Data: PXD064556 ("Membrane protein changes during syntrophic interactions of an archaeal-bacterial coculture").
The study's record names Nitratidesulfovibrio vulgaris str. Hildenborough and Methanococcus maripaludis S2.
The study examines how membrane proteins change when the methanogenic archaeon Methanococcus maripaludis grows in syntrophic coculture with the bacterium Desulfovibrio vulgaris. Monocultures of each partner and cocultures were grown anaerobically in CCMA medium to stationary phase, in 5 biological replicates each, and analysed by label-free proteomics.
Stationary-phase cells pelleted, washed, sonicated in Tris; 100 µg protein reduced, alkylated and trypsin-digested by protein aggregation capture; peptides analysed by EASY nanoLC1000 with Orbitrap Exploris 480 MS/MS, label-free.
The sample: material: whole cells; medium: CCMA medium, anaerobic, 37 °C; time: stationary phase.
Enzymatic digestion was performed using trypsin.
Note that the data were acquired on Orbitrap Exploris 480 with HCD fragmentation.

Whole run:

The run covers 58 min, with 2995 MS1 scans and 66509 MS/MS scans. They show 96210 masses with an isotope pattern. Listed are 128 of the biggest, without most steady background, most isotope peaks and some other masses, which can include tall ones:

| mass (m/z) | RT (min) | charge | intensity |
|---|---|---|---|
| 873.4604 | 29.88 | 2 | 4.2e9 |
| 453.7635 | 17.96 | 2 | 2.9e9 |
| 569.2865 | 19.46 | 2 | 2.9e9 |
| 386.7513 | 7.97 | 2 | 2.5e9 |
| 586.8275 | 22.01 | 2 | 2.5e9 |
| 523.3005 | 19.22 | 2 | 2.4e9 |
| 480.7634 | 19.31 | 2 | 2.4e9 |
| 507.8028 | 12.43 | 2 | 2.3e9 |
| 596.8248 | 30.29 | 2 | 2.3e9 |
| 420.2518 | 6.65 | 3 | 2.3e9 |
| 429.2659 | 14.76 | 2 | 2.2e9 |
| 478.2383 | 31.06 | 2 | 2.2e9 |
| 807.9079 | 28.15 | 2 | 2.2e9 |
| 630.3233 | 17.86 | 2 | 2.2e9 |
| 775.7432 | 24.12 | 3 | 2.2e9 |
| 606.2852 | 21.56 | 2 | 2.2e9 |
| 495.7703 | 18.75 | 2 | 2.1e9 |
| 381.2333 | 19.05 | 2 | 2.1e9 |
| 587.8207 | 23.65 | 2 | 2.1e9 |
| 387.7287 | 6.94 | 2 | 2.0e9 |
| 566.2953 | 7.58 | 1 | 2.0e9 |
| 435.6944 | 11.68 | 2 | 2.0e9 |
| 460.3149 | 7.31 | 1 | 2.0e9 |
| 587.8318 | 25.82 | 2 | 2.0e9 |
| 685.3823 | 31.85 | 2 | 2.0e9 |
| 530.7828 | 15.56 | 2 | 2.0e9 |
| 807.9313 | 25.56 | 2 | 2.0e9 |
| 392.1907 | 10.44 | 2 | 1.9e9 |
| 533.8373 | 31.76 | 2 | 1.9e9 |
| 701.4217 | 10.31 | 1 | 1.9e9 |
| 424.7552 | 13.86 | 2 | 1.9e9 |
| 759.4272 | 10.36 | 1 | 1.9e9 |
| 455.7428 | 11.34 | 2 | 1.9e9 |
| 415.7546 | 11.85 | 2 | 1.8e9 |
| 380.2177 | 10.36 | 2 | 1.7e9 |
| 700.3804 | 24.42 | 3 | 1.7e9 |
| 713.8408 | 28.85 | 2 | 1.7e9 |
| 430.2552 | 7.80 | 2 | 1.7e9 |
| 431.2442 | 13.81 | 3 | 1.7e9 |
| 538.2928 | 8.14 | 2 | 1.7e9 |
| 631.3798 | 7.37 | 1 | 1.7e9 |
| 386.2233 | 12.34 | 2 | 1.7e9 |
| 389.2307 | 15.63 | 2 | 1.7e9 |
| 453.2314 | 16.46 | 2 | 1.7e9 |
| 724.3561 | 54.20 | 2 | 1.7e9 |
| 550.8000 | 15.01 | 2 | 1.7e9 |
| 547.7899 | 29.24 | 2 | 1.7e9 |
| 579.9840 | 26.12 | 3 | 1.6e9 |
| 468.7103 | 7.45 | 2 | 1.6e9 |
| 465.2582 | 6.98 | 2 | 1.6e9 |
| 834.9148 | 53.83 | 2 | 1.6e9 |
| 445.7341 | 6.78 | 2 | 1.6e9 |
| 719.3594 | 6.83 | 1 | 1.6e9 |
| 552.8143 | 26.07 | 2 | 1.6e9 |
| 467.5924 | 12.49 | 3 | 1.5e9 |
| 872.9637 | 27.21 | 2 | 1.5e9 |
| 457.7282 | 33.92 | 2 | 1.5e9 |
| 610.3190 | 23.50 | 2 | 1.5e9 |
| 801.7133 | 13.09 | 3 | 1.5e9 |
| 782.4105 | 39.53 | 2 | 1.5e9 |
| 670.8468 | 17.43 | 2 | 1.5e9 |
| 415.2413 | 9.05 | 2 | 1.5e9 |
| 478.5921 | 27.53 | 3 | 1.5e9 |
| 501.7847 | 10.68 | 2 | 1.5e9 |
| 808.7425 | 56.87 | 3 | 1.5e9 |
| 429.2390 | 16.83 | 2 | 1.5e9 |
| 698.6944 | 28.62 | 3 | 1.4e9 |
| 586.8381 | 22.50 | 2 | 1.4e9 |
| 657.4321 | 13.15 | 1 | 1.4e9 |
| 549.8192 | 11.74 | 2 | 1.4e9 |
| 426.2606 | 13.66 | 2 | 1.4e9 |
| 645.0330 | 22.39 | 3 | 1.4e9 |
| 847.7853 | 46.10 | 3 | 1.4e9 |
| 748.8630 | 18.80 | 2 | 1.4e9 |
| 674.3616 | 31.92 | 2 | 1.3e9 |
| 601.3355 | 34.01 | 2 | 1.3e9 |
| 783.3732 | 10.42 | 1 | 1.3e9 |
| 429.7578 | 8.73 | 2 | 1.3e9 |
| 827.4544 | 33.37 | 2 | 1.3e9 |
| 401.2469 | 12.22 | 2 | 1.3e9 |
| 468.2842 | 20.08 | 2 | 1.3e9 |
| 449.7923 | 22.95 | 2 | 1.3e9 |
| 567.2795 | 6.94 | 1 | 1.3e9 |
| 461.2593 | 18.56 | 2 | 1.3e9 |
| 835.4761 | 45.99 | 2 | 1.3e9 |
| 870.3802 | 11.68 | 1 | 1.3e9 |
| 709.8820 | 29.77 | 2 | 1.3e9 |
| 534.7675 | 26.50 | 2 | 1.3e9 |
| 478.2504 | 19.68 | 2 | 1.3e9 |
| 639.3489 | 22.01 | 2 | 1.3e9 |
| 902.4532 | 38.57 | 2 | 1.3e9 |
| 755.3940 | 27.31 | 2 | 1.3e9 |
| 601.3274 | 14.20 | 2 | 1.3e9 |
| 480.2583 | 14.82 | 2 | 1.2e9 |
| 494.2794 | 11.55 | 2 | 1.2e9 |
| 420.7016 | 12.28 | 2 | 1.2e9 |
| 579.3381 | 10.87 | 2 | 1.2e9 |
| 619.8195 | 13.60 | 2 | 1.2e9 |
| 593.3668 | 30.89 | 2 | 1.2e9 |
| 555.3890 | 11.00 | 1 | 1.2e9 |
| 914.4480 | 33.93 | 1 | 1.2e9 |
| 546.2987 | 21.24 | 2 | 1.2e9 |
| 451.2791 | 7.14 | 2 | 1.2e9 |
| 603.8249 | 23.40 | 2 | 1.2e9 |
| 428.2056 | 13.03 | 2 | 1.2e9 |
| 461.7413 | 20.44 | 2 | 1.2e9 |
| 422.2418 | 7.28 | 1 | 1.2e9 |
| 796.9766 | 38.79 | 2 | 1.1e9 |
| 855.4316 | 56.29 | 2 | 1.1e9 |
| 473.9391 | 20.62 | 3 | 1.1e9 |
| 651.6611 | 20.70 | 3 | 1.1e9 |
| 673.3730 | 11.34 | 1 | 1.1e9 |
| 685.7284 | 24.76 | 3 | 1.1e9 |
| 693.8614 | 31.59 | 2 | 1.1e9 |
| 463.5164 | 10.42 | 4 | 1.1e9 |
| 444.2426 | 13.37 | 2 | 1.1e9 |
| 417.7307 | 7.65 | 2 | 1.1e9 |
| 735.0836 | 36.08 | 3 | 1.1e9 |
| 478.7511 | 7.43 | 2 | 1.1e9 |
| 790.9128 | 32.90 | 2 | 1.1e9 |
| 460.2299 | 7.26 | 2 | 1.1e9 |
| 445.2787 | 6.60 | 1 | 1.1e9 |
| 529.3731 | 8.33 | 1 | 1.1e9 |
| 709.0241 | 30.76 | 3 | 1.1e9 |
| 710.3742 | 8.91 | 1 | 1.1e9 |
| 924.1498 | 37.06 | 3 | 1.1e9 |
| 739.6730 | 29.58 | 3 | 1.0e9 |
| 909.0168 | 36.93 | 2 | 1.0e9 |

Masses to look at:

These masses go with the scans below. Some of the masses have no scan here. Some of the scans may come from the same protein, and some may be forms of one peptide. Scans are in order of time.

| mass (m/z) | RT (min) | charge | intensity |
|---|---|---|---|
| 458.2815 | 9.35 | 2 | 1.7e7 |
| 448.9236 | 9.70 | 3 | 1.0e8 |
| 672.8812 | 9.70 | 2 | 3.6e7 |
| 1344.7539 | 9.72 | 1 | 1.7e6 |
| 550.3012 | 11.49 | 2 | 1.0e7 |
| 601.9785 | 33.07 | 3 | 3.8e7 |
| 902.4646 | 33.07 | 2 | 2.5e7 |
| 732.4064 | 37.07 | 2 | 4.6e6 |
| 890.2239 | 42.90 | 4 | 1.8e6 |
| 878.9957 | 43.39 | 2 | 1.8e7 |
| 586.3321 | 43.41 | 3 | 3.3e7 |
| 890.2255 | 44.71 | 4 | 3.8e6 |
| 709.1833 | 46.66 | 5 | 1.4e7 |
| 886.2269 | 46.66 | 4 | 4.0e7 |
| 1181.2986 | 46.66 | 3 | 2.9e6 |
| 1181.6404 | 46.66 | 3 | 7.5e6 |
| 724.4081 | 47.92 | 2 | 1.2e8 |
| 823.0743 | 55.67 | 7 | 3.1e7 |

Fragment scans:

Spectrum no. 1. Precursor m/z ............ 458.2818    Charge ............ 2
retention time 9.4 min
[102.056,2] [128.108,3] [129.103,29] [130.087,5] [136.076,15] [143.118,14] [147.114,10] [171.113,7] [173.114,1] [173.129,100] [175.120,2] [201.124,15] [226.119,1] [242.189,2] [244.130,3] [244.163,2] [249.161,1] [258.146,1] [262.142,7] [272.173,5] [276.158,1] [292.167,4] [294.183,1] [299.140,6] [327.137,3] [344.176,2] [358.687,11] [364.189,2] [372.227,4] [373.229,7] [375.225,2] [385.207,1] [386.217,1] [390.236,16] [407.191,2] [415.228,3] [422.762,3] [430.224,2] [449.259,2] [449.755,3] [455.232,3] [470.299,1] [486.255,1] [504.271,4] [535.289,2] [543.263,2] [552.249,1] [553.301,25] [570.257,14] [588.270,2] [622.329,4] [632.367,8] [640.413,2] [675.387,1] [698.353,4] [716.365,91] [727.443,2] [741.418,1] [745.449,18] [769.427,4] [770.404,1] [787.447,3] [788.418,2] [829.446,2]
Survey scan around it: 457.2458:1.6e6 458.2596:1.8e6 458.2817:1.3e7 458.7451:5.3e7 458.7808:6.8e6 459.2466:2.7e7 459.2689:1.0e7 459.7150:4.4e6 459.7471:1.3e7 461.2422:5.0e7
Proposed peptide: AVLKEVEK - near certain, 99%
Protein: Chaperone protein ClpB (clpB, Q72AW6, Nitratidesulfovibrio vulgaris)
Fragment ions:
  129.103 y1-H2O
  745.449 y6
  143.118 a2
  147.114 y1
  632.367 y5
  171.113 b2
  373.229 y6(2+)
  130.087 y1-NH3
  504.271 y4
  422.762 y7(2+)
  375.225 y3
  727.443 y6-H2O
  102.056 Imm-E
  640.413 b6
  486.255 y4-H2O
  276.158 y2
  258.146 y2-H2O
Likely also present: SIYYKDK (2+, m/z 458.74): b2 201.124, y2 262.142, b3 364.189, y3 390.236, y4 553.301, y5 716.365, y6 829.446

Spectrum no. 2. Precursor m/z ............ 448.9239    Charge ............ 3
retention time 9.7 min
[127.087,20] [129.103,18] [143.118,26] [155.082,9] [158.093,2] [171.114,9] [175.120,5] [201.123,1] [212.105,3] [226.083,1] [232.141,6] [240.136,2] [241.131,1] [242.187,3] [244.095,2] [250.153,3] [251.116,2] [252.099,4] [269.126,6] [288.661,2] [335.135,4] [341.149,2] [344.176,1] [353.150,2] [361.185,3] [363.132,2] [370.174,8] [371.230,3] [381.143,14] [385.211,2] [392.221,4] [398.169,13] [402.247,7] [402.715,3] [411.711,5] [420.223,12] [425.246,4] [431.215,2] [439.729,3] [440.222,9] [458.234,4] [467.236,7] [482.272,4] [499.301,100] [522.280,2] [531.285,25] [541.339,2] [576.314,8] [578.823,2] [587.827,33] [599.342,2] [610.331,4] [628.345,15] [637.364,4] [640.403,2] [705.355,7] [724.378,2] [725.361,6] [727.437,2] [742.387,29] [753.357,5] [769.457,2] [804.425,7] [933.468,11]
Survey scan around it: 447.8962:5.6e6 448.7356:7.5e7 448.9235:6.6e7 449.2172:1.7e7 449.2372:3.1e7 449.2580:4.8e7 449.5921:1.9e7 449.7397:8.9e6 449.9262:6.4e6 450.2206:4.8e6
Compared with scan 1, this peptide measures about 429.20 Da heavier. Recurring here: that scan's b2 and b6. Moved by the same mass, divided by the ion's charge: scan 1's y1 to 576.314 (y5 here), y2 to 705.355 (y6 here), y3 to 804.425 (y7 here), y4 to 933.468 (y8 here), y6(2+) to 587.827 (y10(2+) here).
Proposed peptide: AVLKEVEKSEGR - near certain, 99%
Protein: Chaperone protein ClpB (clpB, Q72AW6, Nitratidesulfovibrio vulgaris)
Fragment ions:
  587.827 y10(2+)
  143.118 a2
  531.285 y9(2+)
  933.468 y8
  171.114 b2
  576.314 y5
  467.236 y8(2+)
  804.425 y7
  705.355 y6
  232.141 y2
  175.120 y1
  392.221 y10(3+)
  637.364 y11(2+)
  458.234 y8-H2O(2+)
  425.246 y11(3+)
  361.185 y3
  371.230 internal LKE
  402.715 y7(2+)
  288.661 y5(2+)
  522.280 y9-H2O(2+)
  578.823 y10-H2O(2+)
  158.093 y1-NH3
  541.339 b5
  640.403 b6
  344.176 y6-H2O(2+)
Likely also present: GPNEPGGIR (2+, m/z 448.74): b2 155.082, b3 269.126, b4 398.169, y4 402.247, y5 499.301, y6 628.345, y7 742.387

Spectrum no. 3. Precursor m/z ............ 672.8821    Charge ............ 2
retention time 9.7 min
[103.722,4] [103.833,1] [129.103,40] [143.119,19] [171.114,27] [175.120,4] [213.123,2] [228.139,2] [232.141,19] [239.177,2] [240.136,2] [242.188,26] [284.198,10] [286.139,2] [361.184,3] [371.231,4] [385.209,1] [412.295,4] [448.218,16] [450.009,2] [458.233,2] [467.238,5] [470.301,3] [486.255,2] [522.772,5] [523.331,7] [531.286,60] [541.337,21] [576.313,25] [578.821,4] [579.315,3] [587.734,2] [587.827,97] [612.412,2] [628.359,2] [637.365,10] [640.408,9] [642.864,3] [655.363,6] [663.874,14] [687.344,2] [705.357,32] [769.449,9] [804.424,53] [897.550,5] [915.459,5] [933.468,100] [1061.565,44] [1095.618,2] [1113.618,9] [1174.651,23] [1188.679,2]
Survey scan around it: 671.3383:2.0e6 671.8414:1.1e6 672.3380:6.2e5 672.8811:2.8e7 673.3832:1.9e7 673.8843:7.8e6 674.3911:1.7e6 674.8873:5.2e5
The same neutral mass as scan 2, in a different charge state and at about the same time. The peaks in common include scan 2's y5, y6, y7, y8, y8(2+), y9(2+), y10(2+) and y11(2+).
Proposed peptide: AVLKEVEKSEGR - near certain, 99%
Protein: Chaperone protein ClpB (clpB, Q72AW6, Nitratidesulfovibrio vulgaris)
Fragment ions:
  933.468 y8
  587.827 y10(2+)
  531.286 y9(2+)
  804.424 y7
  1061.565 y9
  705.357 y6
  171.114 b2
  242.188 internal LK
  576.313 y5
  1174.651 y10
  541.337 b5
  232.141 y2
  143.119 a2
  448.218 y4
  663.874 parent-H2O(2+)
  284.198 b3
  637.365 y11(2+)
  640.408 b6
  769.449 b7
  1113.618 b10
  523.331 b5-H2O
  915.459 y8-H2O
  467.238 y8(2+)
  897.550 b8
  522.772 y9-NH3(2+)
  578.821 y10-H2O(2+)
  371.231 internal LKE
  412.295 b4
  175.120 y1
  579.315 y10-NH3(2+)
  470.301 internal VLKE
  361.184 y3
  486.255 internal KEVE
  687.344 y6-H2O
  1095.618 b10-H2O
  612.412 a6
  458.233 y8-H2O(2+)
  628.359 y11-H2O(2+)

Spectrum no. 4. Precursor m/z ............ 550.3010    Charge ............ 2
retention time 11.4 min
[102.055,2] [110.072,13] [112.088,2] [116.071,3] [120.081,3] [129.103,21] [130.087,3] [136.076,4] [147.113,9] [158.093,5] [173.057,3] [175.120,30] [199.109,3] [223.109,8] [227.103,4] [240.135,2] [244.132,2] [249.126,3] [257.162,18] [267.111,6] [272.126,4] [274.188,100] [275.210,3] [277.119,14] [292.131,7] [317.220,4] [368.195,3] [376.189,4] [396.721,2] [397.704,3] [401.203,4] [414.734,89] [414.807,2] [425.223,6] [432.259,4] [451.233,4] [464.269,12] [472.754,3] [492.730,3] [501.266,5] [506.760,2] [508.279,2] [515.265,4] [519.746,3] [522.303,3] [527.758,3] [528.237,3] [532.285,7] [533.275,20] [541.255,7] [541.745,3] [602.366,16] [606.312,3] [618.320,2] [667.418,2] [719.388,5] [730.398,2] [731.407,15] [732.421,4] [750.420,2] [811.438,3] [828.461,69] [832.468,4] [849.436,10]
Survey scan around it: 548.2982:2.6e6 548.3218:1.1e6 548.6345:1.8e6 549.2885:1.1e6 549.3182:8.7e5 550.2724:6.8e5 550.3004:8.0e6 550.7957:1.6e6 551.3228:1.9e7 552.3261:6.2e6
Proposed peptide: GDVPEGLKER - very likely, 90%
Protein: Chaperone protein ClpB (clpB, Q72AW6, Nitratidesulfovibrio vulgaris)
Fragment ions:
  414.734 y7(2+)
  828.461 y7
  175.120 y1
  602.366 y5
  731.407 y6
  464.269 y8(2+)
  158.093 y1-NH3
  227.103 internal PE
  432.259 y3
  272.126 b3
  199.109 internal PE-CO
  811.438 y7-NH3
  173.057 b2
  102.055 Imm-E
  112.088 Imm-R-NH3
  244.132 a3

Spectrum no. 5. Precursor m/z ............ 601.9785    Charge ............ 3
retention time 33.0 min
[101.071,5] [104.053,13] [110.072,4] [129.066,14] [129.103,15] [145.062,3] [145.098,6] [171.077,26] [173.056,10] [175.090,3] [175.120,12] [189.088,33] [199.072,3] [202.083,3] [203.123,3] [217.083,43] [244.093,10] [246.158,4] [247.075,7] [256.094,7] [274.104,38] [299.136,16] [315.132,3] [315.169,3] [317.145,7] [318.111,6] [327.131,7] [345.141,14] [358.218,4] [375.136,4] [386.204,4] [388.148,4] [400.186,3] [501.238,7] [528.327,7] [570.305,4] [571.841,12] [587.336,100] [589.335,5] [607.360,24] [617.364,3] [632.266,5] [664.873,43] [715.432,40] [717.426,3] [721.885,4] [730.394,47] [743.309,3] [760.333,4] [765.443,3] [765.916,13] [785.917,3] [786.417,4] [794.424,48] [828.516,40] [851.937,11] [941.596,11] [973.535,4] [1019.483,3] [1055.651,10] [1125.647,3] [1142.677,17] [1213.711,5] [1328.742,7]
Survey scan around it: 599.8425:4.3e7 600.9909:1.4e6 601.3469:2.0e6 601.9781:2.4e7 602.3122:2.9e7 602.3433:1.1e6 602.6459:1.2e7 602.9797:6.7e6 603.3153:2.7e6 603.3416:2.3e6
Proposed peptide: TDGAMDASNLLKPMLAR - near certain, 99%
Protein: Chaperone protein ClpB (clpB, Q72AW6, Nitratidesulfovibrio vulgaris)
Fragment ions:
  587.336 y5
  794.424 y15(2+)
  730.394 y13(2+)
  217.083 b2
  664.873 y12(2+)
  715.432 y6
  828.516 y7
  274.104 b3
  189.088 a2
  607.360 y11(2+)
  1142.677 y10
  129.066 internal GA
  345.141 b4
  104.053 Imm-M
  765.916 y14(2+)
  571.841 y10(2+)
  175.120 y1
  941.596 y8
  851.937 y16(2+)
  1055.651 y9
  244.093 internal DGA
  173.056 internal DG
  317.145 a4
  247.075 internal MD
  1328.742 y12
  528.327 y9(2+)
  256.094 b3-H2O
  327.131 b4-H2O
  318.111 internal AMD
  1213.711 y11
  101.071 internal GA-CO
  246.158 y2
  388.148 internal DASN
  786.417 y15-NH3(2+) 13C
  721.885 y13-NH3(2+)
  358.218 y6(2+)
  375.136 internal DGAM
  386.204 internal ASNL
  570.305 y5-NH3
  315.169 internal SNL
  145.062 internal DG-CO
  785.917 y15-NH3(2+)
  199.072 b2-H2O
  202.083 internal SN
  1125.647 y10-NH3

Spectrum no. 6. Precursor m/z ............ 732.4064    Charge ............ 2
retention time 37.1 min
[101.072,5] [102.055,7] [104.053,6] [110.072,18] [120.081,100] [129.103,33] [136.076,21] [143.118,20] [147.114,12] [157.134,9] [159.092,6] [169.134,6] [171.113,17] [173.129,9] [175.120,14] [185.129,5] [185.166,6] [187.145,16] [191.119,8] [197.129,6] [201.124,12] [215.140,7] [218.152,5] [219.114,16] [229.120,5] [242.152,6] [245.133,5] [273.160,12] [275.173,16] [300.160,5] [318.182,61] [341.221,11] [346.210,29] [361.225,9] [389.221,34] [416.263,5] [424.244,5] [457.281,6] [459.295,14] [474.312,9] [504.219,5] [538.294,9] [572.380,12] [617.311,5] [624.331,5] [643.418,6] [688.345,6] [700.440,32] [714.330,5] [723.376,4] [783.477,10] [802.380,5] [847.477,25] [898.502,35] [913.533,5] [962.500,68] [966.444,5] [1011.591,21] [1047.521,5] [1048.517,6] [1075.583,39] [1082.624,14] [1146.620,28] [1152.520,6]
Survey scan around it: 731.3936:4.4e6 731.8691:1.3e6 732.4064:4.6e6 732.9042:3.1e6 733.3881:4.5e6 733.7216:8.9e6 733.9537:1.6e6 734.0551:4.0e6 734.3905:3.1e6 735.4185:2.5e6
Proposed peptide: GLFALDM(ox)GALIAGAK - near certain, 99%
Protein: Chaperone protein ClpB (clpB, Q72AW6, Nitratidesulfovibrio vulgaris)
Fragment ions:
  120.081 Imm-F
  962.500 y10
  318.182 b3
  1075.583 y11
  898.502 y10-CH4SO
  389.221 b4
  129.103 y1-H2O
  700.440 y8
  346.210 y4
  1146.620 y12
  847.477 y9
  1011.591 y11-CH4SO
  143.118 a2
  171.113 b2
  219.114 internal FA
  275.173 y3
  459.295 y5
  1082.624 y12-CH4SO
  572.380 y6
  147.114 y1
  201.124 y2-NH3
  783.477 y9-CH4SO
  538.294 y11(2+)
  361.225 a4
  157.134 internal AL-CO
  191.119 internal FA-CO
  242.152 internal GAL
  643.418 y7
  104.053 Imm-M
  424.244 y9(2+)
  229.120 internal LD
  185.129 internal AL
  218.152 y2

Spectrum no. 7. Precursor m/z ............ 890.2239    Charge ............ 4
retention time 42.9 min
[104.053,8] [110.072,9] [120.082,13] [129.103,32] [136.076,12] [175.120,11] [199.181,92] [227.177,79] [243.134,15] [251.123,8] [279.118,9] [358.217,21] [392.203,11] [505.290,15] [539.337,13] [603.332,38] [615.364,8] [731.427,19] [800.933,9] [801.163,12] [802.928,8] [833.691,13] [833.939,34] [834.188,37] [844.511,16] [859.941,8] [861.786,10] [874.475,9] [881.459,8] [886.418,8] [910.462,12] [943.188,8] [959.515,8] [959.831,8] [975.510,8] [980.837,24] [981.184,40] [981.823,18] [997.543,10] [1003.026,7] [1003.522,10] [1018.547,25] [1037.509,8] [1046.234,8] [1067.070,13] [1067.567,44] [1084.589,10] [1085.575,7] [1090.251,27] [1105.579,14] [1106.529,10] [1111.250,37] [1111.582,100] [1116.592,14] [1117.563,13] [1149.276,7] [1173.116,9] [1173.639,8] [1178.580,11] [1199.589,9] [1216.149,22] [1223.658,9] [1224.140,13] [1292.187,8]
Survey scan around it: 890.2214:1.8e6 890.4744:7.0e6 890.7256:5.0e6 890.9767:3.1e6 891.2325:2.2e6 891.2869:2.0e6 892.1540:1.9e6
Proposed peptide: IIMFIDELHTIVGAGKTDGAMDASNLLKPM(ox)LAR - near certain, 99%
Protein: Chaperone protein ClpB (clpB, Q72AW6, Nitratidesulfovibrio vulgaris)
Fragment ions:
  1111.582 y31(3+) 13C
  199.181 a2
  227.177 b2
  1067.567 y30(3+)
  603.332 y5
  1111.250 y31(3+)
  1018.547 y29(3+)
  980.837 y28(3+)
  358.217 b3
  731.427 y6
  844.511 y7
  505.290 b4
  243.134 internal EL
  1116.592 y22(2+)
  120.082 Imm-F
  539.337 y5-CH4SO
  1067.070 y21(2+)
  910.462 y17(2+)
  175.120 y1
  392.203 internal IMF
  1003.522 y19(2+) 13C
  861.786 y25(3+)
  997.543 b19-H2O(2+)
  1084.589 y22-CH4SO(2+)
  279.118 internal MF
  110.072 Imm-H
  1173.116 y23(2+)
  1223.658 y24(2+)
  251.123 internal MF-CO
  615.364 y11(2+)
  104.053 Imm-M
  1292.187 y25(2+)
  859.941 y16(2+)
  975.510 b8
  1003.026 y19(2+)

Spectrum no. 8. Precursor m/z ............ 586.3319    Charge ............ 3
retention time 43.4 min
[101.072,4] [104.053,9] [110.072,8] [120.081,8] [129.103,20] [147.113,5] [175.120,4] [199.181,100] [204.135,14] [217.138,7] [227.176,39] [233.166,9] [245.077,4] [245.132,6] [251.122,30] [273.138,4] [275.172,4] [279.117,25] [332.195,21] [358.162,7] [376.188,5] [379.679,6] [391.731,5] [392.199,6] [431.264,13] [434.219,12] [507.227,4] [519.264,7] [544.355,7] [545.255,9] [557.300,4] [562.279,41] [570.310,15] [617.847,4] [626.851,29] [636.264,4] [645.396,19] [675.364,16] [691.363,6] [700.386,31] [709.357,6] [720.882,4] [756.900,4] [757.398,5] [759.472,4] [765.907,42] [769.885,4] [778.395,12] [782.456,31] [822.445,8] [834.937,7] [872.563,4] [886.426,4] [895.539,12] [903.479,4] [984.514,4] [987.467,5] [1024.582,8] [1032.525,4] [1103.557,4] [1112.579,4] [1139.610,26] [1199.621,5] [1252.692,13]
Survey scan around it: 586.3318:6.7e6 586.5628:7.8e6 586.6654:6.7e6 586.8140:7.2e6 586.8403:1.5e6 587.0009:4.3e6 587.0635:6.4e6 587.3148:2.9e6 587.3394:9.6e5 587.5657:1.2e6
Proposed peptide: IIMFIDELHTIVGAGK - near certain, 99%
Protein: Chaperone protein ClpB (clpB, Q72AW6, Nitratidesulfovibrio vulgaris)
Fragment ions:
  199.181 a2
  765.907 y14(2+)
  227.176 b2
  700.386 y13(2+)
  782.456 y8
  251.122 internal MF-CO
  626.851 y12(2+)
  1139.610 y11
  279.117 internal MF
  332.195 y4
  129.103 y1-H2O
  645.396 y7
  570.310 y11(2+)
  204.135 y2
  1252.692 y12
  431.264 y5
  895.539 y9
  104.053 Imm-M
  120.081 Imm-F
  822.445 y15(2+)
  110.072 Imm-H
  1024.582 y10
  217.138 internal IM-CO
  358.162 internal IDE
  392.199 internal IMF
  245.132 internal IM
  757.398 y14-NH3(2+)
  147.113 y1
  376.188 internal FID
  391.731 y8(2+)
  617.847 y12-H2O(2+)
  756.900 y14-H2O(2+)
  1112.579 b9
  275.172 y3
  507.227 internal MFID
  245.077 internal DE
Likely also present: KFTEHDLLQKAEDIIQQMR (4+, m/z 586.56): y1 175.120, y3 434.219, y4 562.279, y5 675.364, y7 903.479, b8 984.514, y8 1032.525, y9 1103.557

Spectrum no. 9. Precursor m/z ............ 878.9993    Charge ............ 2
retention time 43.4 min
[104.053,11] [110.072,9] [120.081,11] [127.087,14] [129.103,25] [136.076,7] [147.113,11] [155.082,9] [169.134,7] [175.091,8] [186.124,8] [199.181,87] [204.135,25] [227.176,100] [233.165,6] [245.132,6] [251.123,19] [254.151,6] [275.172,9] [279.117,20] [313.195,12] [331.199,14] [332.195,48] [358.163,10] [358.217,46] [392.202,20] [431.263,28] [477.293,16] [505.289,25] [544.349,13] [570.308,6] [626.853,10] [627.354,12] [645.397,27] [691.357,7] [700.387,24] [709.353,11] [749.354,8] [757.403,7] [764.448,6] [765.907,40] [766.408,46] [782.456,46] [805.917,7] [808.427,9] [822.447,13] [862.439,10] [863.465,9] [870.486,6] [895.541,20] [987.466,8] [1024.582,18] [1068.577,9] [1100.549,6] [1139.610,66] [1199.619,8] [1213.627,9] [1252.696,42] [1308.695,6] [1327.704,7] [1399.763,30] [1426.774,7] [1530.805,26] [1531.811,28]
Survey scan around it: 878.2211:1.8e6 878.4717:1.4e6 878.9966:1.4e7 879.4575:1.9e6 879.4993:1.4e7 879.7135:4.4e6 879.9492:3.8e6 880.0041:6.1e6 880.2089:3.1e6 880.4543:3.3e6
Same neutral mass as scan 8, at another charge and at about the same time. The peaks in common include scan 8's y10, y11, y11(2+), y12, y12(2+), y13(2+), y14(2+) and y15(2+).
Proposed peptide: IIMFIDELHTIVGAGK - very likely, 90%
Protein: Chaperone protein ClpB (clpB, Q72AW6, Nitratidesulfovibrio vulgaris)
Fragment ions:
  227.176 b2
  199.181 a2
  1139.610 y11
  332.195 y4
  766.408 y14(2+) 13C
  358.217 b3
  782.456 y8
  1252.696 y12
  765.907 y14(2+)
  1399.763 y13
  431.263 y5
  1531.811 y14 13C
  645.397 y7
  1530.805 y14
  505.289 b4
  204.135 y2
  129.103 y1-H2O
  700.387 y13(2+)
  279.117 internal MF
  392.202 internal IMF
  895.541 y9
  251.123 internal MF-CO
  1024.582 y10
  477.293 a4
  822.447 y15(2+)
  544.349 y6
  627.354 y12(2+) 13C
  104.053 Imm-M
  147.113 y1
  120.081 Imm-F
  626.853 y12(2+)
  862.439 b7
  358.163 internal IDE
  1213.627 b10
  275.172 y3
  110.072 Imm-H
  186.124 y2-H2O
  570.308 y11(2+)
  245.132 internal IM
  764.448 y8-H2O

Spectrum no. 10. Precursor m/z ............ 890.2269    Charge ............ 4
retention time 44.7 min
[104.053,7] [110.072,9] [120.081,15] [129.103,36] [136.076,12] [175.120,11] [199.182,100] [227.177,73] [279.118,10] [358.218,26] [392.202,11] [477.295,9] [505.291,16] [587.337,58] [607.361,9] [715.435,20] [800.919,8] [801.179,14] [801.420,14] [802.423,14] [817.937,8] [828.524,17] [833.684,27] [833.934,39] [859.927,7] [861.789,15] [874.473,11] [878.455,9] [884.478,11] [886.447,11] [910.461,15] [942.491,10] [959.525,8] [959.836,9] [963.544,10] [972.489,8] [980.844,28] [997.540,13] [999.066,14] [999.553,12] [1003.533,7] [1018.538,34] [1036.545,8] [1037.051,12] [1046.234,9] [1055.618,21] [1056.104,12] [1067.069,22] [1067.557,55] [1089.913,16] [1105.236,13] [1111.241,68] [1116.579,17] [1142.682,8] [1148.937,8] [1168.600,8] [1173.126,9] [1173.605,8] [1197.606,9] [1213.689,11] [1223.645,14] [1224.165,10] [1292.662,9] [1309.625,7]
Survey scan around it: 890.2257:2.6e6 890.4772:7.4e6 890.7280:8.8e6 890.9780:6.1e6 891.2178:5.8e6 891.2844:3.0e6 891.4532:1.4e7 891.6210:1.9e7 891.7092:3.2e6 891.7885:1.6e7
Same precursor as scan 7, but 2 min later. A modification may sit on another residue here, which would move the fragments between the two sites. The peaks in common include scan 7's y22(2+), y23(2+), y24(2+), y25(3+), y28(3+), y29(3+), y30(3+) and y31(3+).
Proposed peptide: IIMFIDELHTIVGAGKTDGAM(ox)DASNLLKPMLAR - near certain, 99%
Protein: Chaperone protein ClpB (clpB, Q72AW6, Nitratidesulfovibrio vulgaris)
Fragment ions:
  199.182 a2
  227.177 b2
  1111.241 y31(3+)
  587.337 y5
  1067.557 y30(3+)
  833.934 y31(4+) 13C
  1018.538 y29(3+)
  980.844 y28(3+)
  833.684 y31(4+)
  358.218 b3
  715.435 y6
  1116.579 y22(2+)
  828.524 y7
  505.291 b4
  120.081 Imm-F
  861.789 y25(3+)
  910.461 y17(2+)
  802.423 y15(2+)
  1223.645 y24(2+)
  997.540 b19-H2O(2+)
  175.120 y1
  392.202 internal IMF
  279.118 internal MF
  942.491 y27(3+)
  607.361 y11(2+)
  1173.126 y23(2+)
  477.295 a4
  110.072 Imm-H
  1148.937 y32(3+)
  1142.682 y10
  800.919 y30(4+)
  104.053 Imm-M
  859.927 y16(2+)

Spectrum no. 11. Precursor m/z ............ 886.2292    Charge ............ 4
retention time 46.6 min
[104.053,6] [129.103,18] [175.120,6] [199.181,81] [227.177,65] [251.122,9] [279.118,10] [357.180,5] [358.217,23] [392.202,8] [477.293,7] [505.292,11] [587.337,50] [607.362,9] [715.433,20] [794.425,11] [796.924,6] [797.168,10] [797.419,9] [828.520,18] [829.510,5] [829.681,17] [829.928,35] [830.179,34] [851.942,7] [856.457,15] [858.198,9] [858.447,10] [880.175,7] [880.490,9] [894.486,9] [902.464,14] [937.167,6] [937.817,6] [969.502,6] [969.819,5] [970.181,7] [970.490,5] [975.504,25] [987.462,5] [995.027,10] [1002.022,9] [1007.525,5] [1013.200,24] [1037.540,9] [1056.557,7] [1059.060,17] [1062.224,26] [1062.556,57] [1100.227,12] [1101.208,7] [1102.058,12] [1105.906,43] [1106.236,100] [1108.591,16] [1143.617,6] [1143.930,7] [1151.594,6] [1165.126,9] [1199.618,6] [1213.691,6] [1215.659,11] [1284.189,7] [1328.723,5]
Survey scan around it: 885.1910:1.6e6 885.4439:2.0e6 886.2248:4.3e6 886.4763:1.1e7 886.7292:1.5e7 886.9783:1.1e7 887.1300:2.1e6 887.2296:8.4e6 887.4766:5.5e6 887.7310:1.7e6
Compared with scan 7, the neutral mass is about 15.98 Da lighter. Recurring here: scan 7's b2, b3, b4 and y1. Shifted by that mass, divided by the ion's charge: scan 7's y6 to 715.433, y7 to 828.520, y11(2+) to 607.362, y16(2+) to 851.942, y17(2+) to 902.464.
Proposed peptide: IIMFIDELHTIVGAGKTDGAMDASNLLKPMLAR - near certain, 99%
Protein: Chaperone protein ClpB (clpB, Q72AW6, Nitratidesulfovibrio vulgaris)
Fragment ions:
  1106.236 y31(3+) 13C
  199.181 a2
  227.177 b2
  1062.556 y30(3+) 13C
  587.337 y5
  1105.906 y31(3+)
  829.928 y31(4+) 13C
  830.179 y31(4+) 13C2
  1062.224 y30(3+)
  975.504 y28(3+)
  1013.200 y29(3+)
  358.217 b3
  715.433 y6
  828.520 y7
  1059.060 y21(2+)
  829.681 y31(4+)
  1108.591 y22(2+)
  856.457 y25(3+)
  902.464 y17(2+)
  505.292 b4
  1215.659 y24(2+)
  794.425 y15(2+)
  279.118 internal MF
  995.027 y19(2+)
  797.419 b15-H2O(2+) 13C
  607.362 y11(2+)
  1165.126 y23(2+)
  251.122 internal MF-CO
  392.202 internal IMF
  1284.189 y25(2+)
  477.293 a4
  851.942 y16(2+)
  937.167 y27(3+)
  175.120 y1
  1143.617 y32(3+)
  796.924 b15-H2O(2+)
  104.053 Imm-M
  969.502 b18-NH3(2+)
  1213.691 y11
  1328.723 y12

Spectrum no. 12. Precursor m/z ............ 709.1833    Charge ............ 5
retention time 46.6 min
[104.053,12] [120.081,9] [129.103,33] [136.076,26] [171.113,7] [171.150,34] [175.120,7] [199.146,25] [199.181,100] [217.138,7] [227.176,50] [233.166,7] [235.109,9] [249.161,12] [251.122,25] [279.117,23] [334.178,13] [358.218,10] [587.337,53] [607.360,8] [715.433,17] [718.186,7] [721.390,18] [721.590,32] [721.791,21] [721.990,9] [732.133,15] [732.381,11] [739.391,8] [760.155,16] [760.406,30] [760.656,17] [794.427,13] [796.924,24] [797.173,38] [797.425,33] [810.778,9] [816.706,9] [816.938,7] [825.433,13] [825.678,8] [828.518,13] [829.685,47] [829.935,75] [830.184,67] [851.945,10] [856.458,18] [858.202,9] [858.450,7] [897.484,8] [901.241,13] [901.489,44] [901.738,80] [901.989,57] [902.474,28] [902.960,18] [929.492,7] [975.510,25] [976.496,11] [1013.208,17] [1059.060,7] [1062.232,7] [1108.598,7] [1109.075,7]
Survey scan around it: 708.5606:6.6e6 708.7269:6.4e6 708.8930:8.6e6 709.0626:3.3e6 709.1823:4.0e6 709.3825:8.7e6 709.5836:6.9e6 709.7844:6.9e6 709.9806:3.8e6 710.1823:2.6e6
Same neutral mass as scan 11, at another charge and at about the same time. The peaks in common include that scan's y15(2+), y16(2+), y17(2+), y21(2+), y22(2+), y25(3+), y29(3+) and y30(3+).
Proposed peptide: IIMFIDELHTIVGAGKTDGAMDASNLLKPMLAR - very likely, 90%
Protein: Chaperone protein ClpB (clpB, Q72AW6, Nitratidesulfovibrio vulgaris)
Fragment ions:
  199.181 a2
  587.337 y5
  227.176 b2
  797.425 b15-H2O(2+) 13C
  902.474 y17(2+)
  796.924 b15-H2O(2+)
  721.390 y13-H2O(2+)
  856.458 y25(3+)
  1013.208 y29(3+)
  715.433 y6
  794.427 y15(2+)
  828.518 y7
  104.053 Imm-M
  851.945 y16(2+)
  358.218 b3
  810.778 y24(3+)
  120.081 Imm-F
  607.360 y11(2+)
  739.391 y22(3+)
  1059.060 y21(2+)
  1108.598 y22(2+)
  1062.232 y30(3+)
  175.120 y1

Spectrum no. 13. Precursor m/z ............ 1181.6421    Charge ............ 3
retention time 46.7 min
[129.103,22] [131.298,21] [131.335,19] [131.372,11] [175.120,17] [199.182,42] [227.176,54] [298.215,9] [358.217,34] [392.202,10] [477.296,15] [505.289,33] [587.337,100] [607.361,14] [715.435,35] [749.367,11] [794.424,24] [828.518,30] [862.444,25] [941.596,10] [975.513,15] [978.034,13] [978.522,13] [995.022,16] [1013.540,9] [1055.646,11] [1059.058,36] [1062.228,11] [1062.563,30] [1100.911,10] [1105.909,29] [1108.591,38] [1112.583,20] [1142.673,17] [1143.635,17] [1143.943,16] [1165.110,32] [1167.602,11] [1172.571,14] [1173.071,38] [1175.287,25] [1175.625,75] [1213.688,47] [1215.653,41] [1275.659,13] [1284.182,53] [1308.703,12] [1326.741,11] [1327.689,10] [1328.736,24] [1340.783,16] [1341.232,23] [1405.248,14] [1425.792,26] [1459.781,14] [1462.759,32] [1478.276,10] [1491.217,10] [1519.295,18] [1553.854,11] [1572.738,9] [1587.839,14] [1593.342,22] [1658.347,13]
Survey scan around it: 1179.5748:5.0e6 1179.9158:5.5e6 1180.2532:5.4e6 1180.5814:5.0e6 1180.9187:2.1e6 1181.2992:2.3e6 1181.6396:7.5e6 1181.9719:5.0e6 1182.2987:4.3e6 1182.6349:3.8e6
Proposed peptide: IIMFIDELHTIVGAGKTDGAMDASNLLKPMLAR selected as M+1 - near certain, 99%
Protein: Chaperone protein ClpB (clpB, Q72AW6, Nitratidesulfovibrio vulgaris)
Fragment ions:
  587.337 y5
  1175.625 parent-NH3(3+)
  227.176 b2
  1284.182 y25(2+)
  199.182 a2
  1215.653 y24(2+)
  1108.591 y22(2+)
  1059.058 y21(2+)
  715.435 y6
  358.217 b3
  505.289 b4
  1165.110 y23(2+)
  1462.759 y28(2+)
  828.518 y7
  1062.563 y30(3+) 13C
  1105.909 y31(3+)
  1425.792 b12
  1175.287 parent-H2O(3+)
  862.444 b7
  794.424 y15(2+)
  1328.736 y12
  1112.583 b9
  1519.295 y29(2+)
  1142.673 y10
  175.120 y1
  995.022 y19(2+)
  975.513 b8
  1405.248 y27(2+)
  1587.839 y15
  607.361 y11(2+)
  1459.781 y13
  1275.659 y25-NH3(2+)
  1658.347 y31(2+)
  978.034 b18(2+)
  1308.703 b11-H2O
  1062.228 y30(3+)
  1055.646 y9
  1553.854 b14
  1478.276 b28(2+)
  941.596 y8
  392.202 internal IMF

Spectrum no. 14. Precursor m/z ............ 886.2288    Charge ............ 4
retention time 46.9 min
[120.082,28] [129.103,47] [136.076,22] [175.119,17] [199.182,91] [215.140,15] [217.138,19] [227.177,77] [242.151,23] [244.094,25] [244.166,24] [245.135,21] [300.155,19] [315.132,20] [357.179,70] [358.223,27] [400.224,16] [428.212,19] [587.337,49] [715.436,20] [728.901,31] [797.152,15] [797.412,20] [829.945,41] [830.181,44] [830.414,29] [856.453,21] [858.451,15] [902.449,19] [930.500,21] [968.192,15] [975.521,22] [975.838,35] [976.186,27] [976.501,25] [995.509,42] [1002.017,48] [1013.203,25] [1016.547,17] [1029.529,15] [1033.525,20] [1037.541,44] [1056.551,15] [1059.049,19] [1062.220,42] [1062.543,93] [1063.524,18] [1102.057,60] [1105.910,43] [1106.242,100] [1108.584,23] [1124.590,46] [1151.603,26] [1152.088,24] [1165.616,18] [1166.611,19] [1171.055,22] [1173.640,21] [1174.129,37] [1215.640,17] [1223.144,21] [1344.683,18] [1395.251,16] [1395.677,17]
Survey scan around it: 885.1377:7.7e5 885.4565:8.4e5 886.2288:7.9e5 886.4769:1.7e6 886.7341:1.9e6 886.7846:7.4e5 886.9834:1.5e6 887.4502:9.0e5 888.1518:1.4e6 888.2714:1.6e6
The same precursor as scan 11 and at about the same time. The peaks in common include scan 11's y17(2+), y21(2+), y22(2+), y24(2+), y25(3+), y29(3+), y30(3+) and y31(3+).
Proposed peptide: IIMFIDELHTIVGAGKTDGAMDASNLLKPMLAR - very likely, 90%
Protein: Chaperone protein ClpB (clpB, Q72AW6, Nitratidesulfovibrio vulgaris)
Fragment ions:
  1106.242 y31(3+) 13C
  199.182 a2
  227.177 b2
  587.337 y5
  1105.910 y31(3+)
  1062.220 y30(3+)
  120.082 Imm-F
  358.223 y6(2+)
  244.094 internal DGA
  1013.203 y29(3+)
  1108.584 y22(2+)
  975.521 b8
  856.453 y25(3+)
  715.436 y6
  1033.525 b20-NH3(2+)
  902.449 y17(2+)
  1059.049 y21(2+)
  1215.640 y24(2+)
  175.119 y1

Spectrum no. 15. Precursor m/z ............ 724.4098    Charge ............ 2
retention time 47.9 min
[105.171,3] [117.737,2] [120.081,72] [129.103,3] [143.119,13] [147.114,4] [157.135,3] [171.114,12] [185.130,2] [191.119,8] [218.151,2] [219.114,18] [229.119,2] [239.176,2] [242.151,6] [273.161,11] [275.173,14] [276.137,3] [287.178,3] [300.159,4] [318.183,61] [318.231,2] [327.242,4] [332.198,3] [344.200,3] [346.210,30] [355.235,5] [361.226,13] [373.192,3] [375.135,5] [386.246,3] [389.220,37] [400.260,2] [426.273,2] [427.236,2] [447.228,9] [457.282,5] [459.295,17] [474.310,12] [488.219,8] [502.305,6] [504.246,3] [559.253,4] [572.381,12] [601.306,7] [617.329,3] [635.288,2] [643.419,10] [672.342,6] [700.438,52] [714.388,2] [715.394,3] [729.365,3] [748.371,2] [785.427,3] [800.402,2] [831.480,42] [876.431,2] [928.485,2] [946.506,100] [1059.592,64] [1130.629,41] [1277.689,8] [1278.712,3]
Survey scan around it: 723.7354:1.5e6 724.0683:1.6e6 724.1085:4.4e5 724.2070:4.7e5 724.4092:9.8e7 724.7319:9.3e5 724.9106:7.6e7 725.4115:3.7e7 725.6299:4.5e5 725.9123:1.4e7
Relative to scan 6, this peptide measures about 15.99 Da lighter. The peaks in common include that scan's y1, y2, y3, y4, y5, y6, y7 and y8. Moved by the same mass: scan 6's y9 to 831.480, y10 to 946.506, y11 to 1059.592, y12 to 1130.629.
Proposed peptide: GLFALDMGALIAGAK - near certain, 99%
Protein: Chaperone protein ClpB (clpB, Q72AW6, Nitratidesulfovibrio vulgaris)
Fragment ions:
  946.506 y10
  120.081 Imm-F
  1059.592 y11
  318.183 b3
  700.438 y8
  831.480 y9
  1130.629 y12
  389.220 b4
  346.210 y4
  219.114 internal FA
  459.295 y5
  275.173 y3
  143.119 a2
  361.226 a4
  572.381 y6
  474.310 a5
  171.114 b2
  643.419 y7
  447.228 internal FALD
  1277.689 y13
  191.119 internal FA-CO
  242.151 internal GAL
  502.305 b5
  355.235 internal GALI
  375.135 internal DMGA
  300.159 internal ALD
  147.114 y1
  332.198 internal LFA
  715.394 parent-H2O(2+)
  129.103 y1-H2O
  157.135 internal AL-CO
  373.192 internal MGAL
  617.329 b6
  185.130 internal AL
  229.119 internal LD
  218.151 y2
  876.431 b9
  748.371 b7

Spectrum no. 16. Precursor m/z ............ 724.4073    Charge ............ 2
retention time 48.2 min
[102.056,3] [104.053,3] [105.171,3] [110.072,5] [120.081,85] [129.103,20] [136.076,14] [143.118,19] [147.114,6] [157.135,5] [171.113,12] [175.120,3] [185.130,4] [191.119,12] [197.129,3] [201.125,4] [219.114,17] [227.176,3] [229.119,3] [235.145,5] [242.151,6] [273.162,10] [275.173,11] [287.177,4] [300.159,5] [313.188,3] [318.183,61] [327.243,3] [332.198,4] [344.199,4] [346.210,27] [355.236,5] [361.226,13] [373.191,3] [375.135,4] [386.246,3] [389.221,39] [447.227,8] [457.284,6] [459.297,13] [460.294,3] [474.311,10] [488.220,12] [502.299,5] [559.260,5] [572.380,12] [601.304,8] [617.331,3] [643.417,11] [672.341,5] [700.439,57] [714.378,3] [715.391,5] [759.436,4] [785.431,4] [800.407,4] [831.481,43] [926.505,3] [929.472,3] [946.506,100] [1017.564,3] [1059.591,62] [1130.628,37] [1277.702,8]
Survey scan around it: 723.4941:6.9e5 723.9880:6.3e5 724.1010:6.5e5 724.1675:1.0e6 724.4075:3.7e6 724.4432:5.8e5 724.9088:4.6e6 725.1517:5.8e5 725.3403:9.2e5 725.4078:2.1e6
Same precursor as scan 15 and at about the same time. Recurring here: that scan's y6, y7, y8, y9, y10, y11, y12 and y13.
Proposed peptide: GLFALDMGALIAGAK - near certain, 99%
Protein: Chaperone protein ClpB (clpB, Q72AW6, Nitratidesulfovibrio vulgaris)
Fragment ions:
  946.506 y10
  120.081 Imm-F
  1059.591 y11
  318.183 b3
  700.439 y8
  831.481 y9
  389.221 b4
  1130.628 y12
  346.210 y4
  129.103 y1-H2O
  143.118 a2
  219.114 internal FA
  459.297 y5
  361.226 a4
  171.113 b2
  572.380 y6
  191.119 internal FA-CO
  643.417 y7
  275.173 y3
  447.227 internal FALD
  1277.702 y13
  242.151 internal GAL
  147.114 y1
  355.236 internal GALI
  157.135 internal AL-CO
  300.159 internal ALD
  332.198 internal LFA
  201.125 y2-NH3
  375.135 internal DMGA
  185.130 internal AL
  104.053 Imm-M
  227.176 internal LI
  313.188 internal IAGA
  373.191 internal MGAL
  617.331 b6
  229.119 internal LD

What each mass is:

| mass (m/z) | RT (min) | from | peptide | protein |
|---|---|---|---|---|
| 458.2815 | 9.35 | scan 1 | AVLKEVEK | clpB |
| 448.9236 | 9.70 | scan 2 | AVLKEVEKSEGR | clpB |
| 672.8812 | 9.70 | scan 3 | AVLKEVEKSEGR | clpB |
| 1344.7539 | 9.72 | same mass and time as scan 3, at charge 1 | AVLKEVEKSEGR | clpB |
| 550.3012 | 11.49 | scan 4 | GDVPEGLKER | clpB |
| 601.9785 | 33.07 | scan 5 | TDGAMDASNLLKPMLAR | clpB |
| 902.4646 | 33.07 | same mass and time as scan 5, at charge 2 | TDGAMDASNLLKPMLAR | clpB |
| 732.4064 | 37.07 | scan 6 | GLFALDM(ox)GALIAGAK | clpB |
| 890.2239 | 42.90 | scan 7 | IIMFIDELHTIVGAGKTDGAMDASNLLKPM(ox)LAR | clpB |
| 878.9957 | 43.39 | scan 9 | IIMFIDELHTIVGAGK | clpB |
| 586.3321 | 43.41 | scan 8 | IIMFIDELHTIVGAGK | clpB |
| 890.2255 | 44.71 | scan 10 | IIMFIDELHTIVGAGKTDGAM(ox)DASNLLKPMLAR | clpB |
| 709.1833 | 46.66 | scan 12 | IIMFIDELHTIVGAGKTDGAMDASNLLKPMLAR | clpB |
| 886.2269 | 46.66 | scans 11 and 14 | IIMFIDELHTIVGAGKTDGAMDASNLLKPMLAR | clpB |
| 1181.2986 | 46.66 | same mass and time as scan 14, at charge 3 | IIMFIDELHTIVGAGKTDGAMDASNLLKPMLAR | clpB |
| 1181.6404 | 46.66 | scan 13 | IIMFIDELHTIVGAGKTDGAMDASNLLKPMLAR selected as M+1 | clpB |
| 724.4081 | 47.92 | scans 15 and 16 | GLFALDMGALIAGAK | clpB |
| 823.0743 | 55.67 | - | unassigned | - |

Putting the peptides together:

- Scans 1, 2, 3, 4, 5, 6, 7, 8, 9, 10, 11, 12, 13, 14, 15 and 16: 7 peptides of Chaperone protein ClpB (clpB, Q72AW6, Nitratidesulfovibrio vulgaris). These scans cover residues 231-255 and 266-310 of its 865 residues.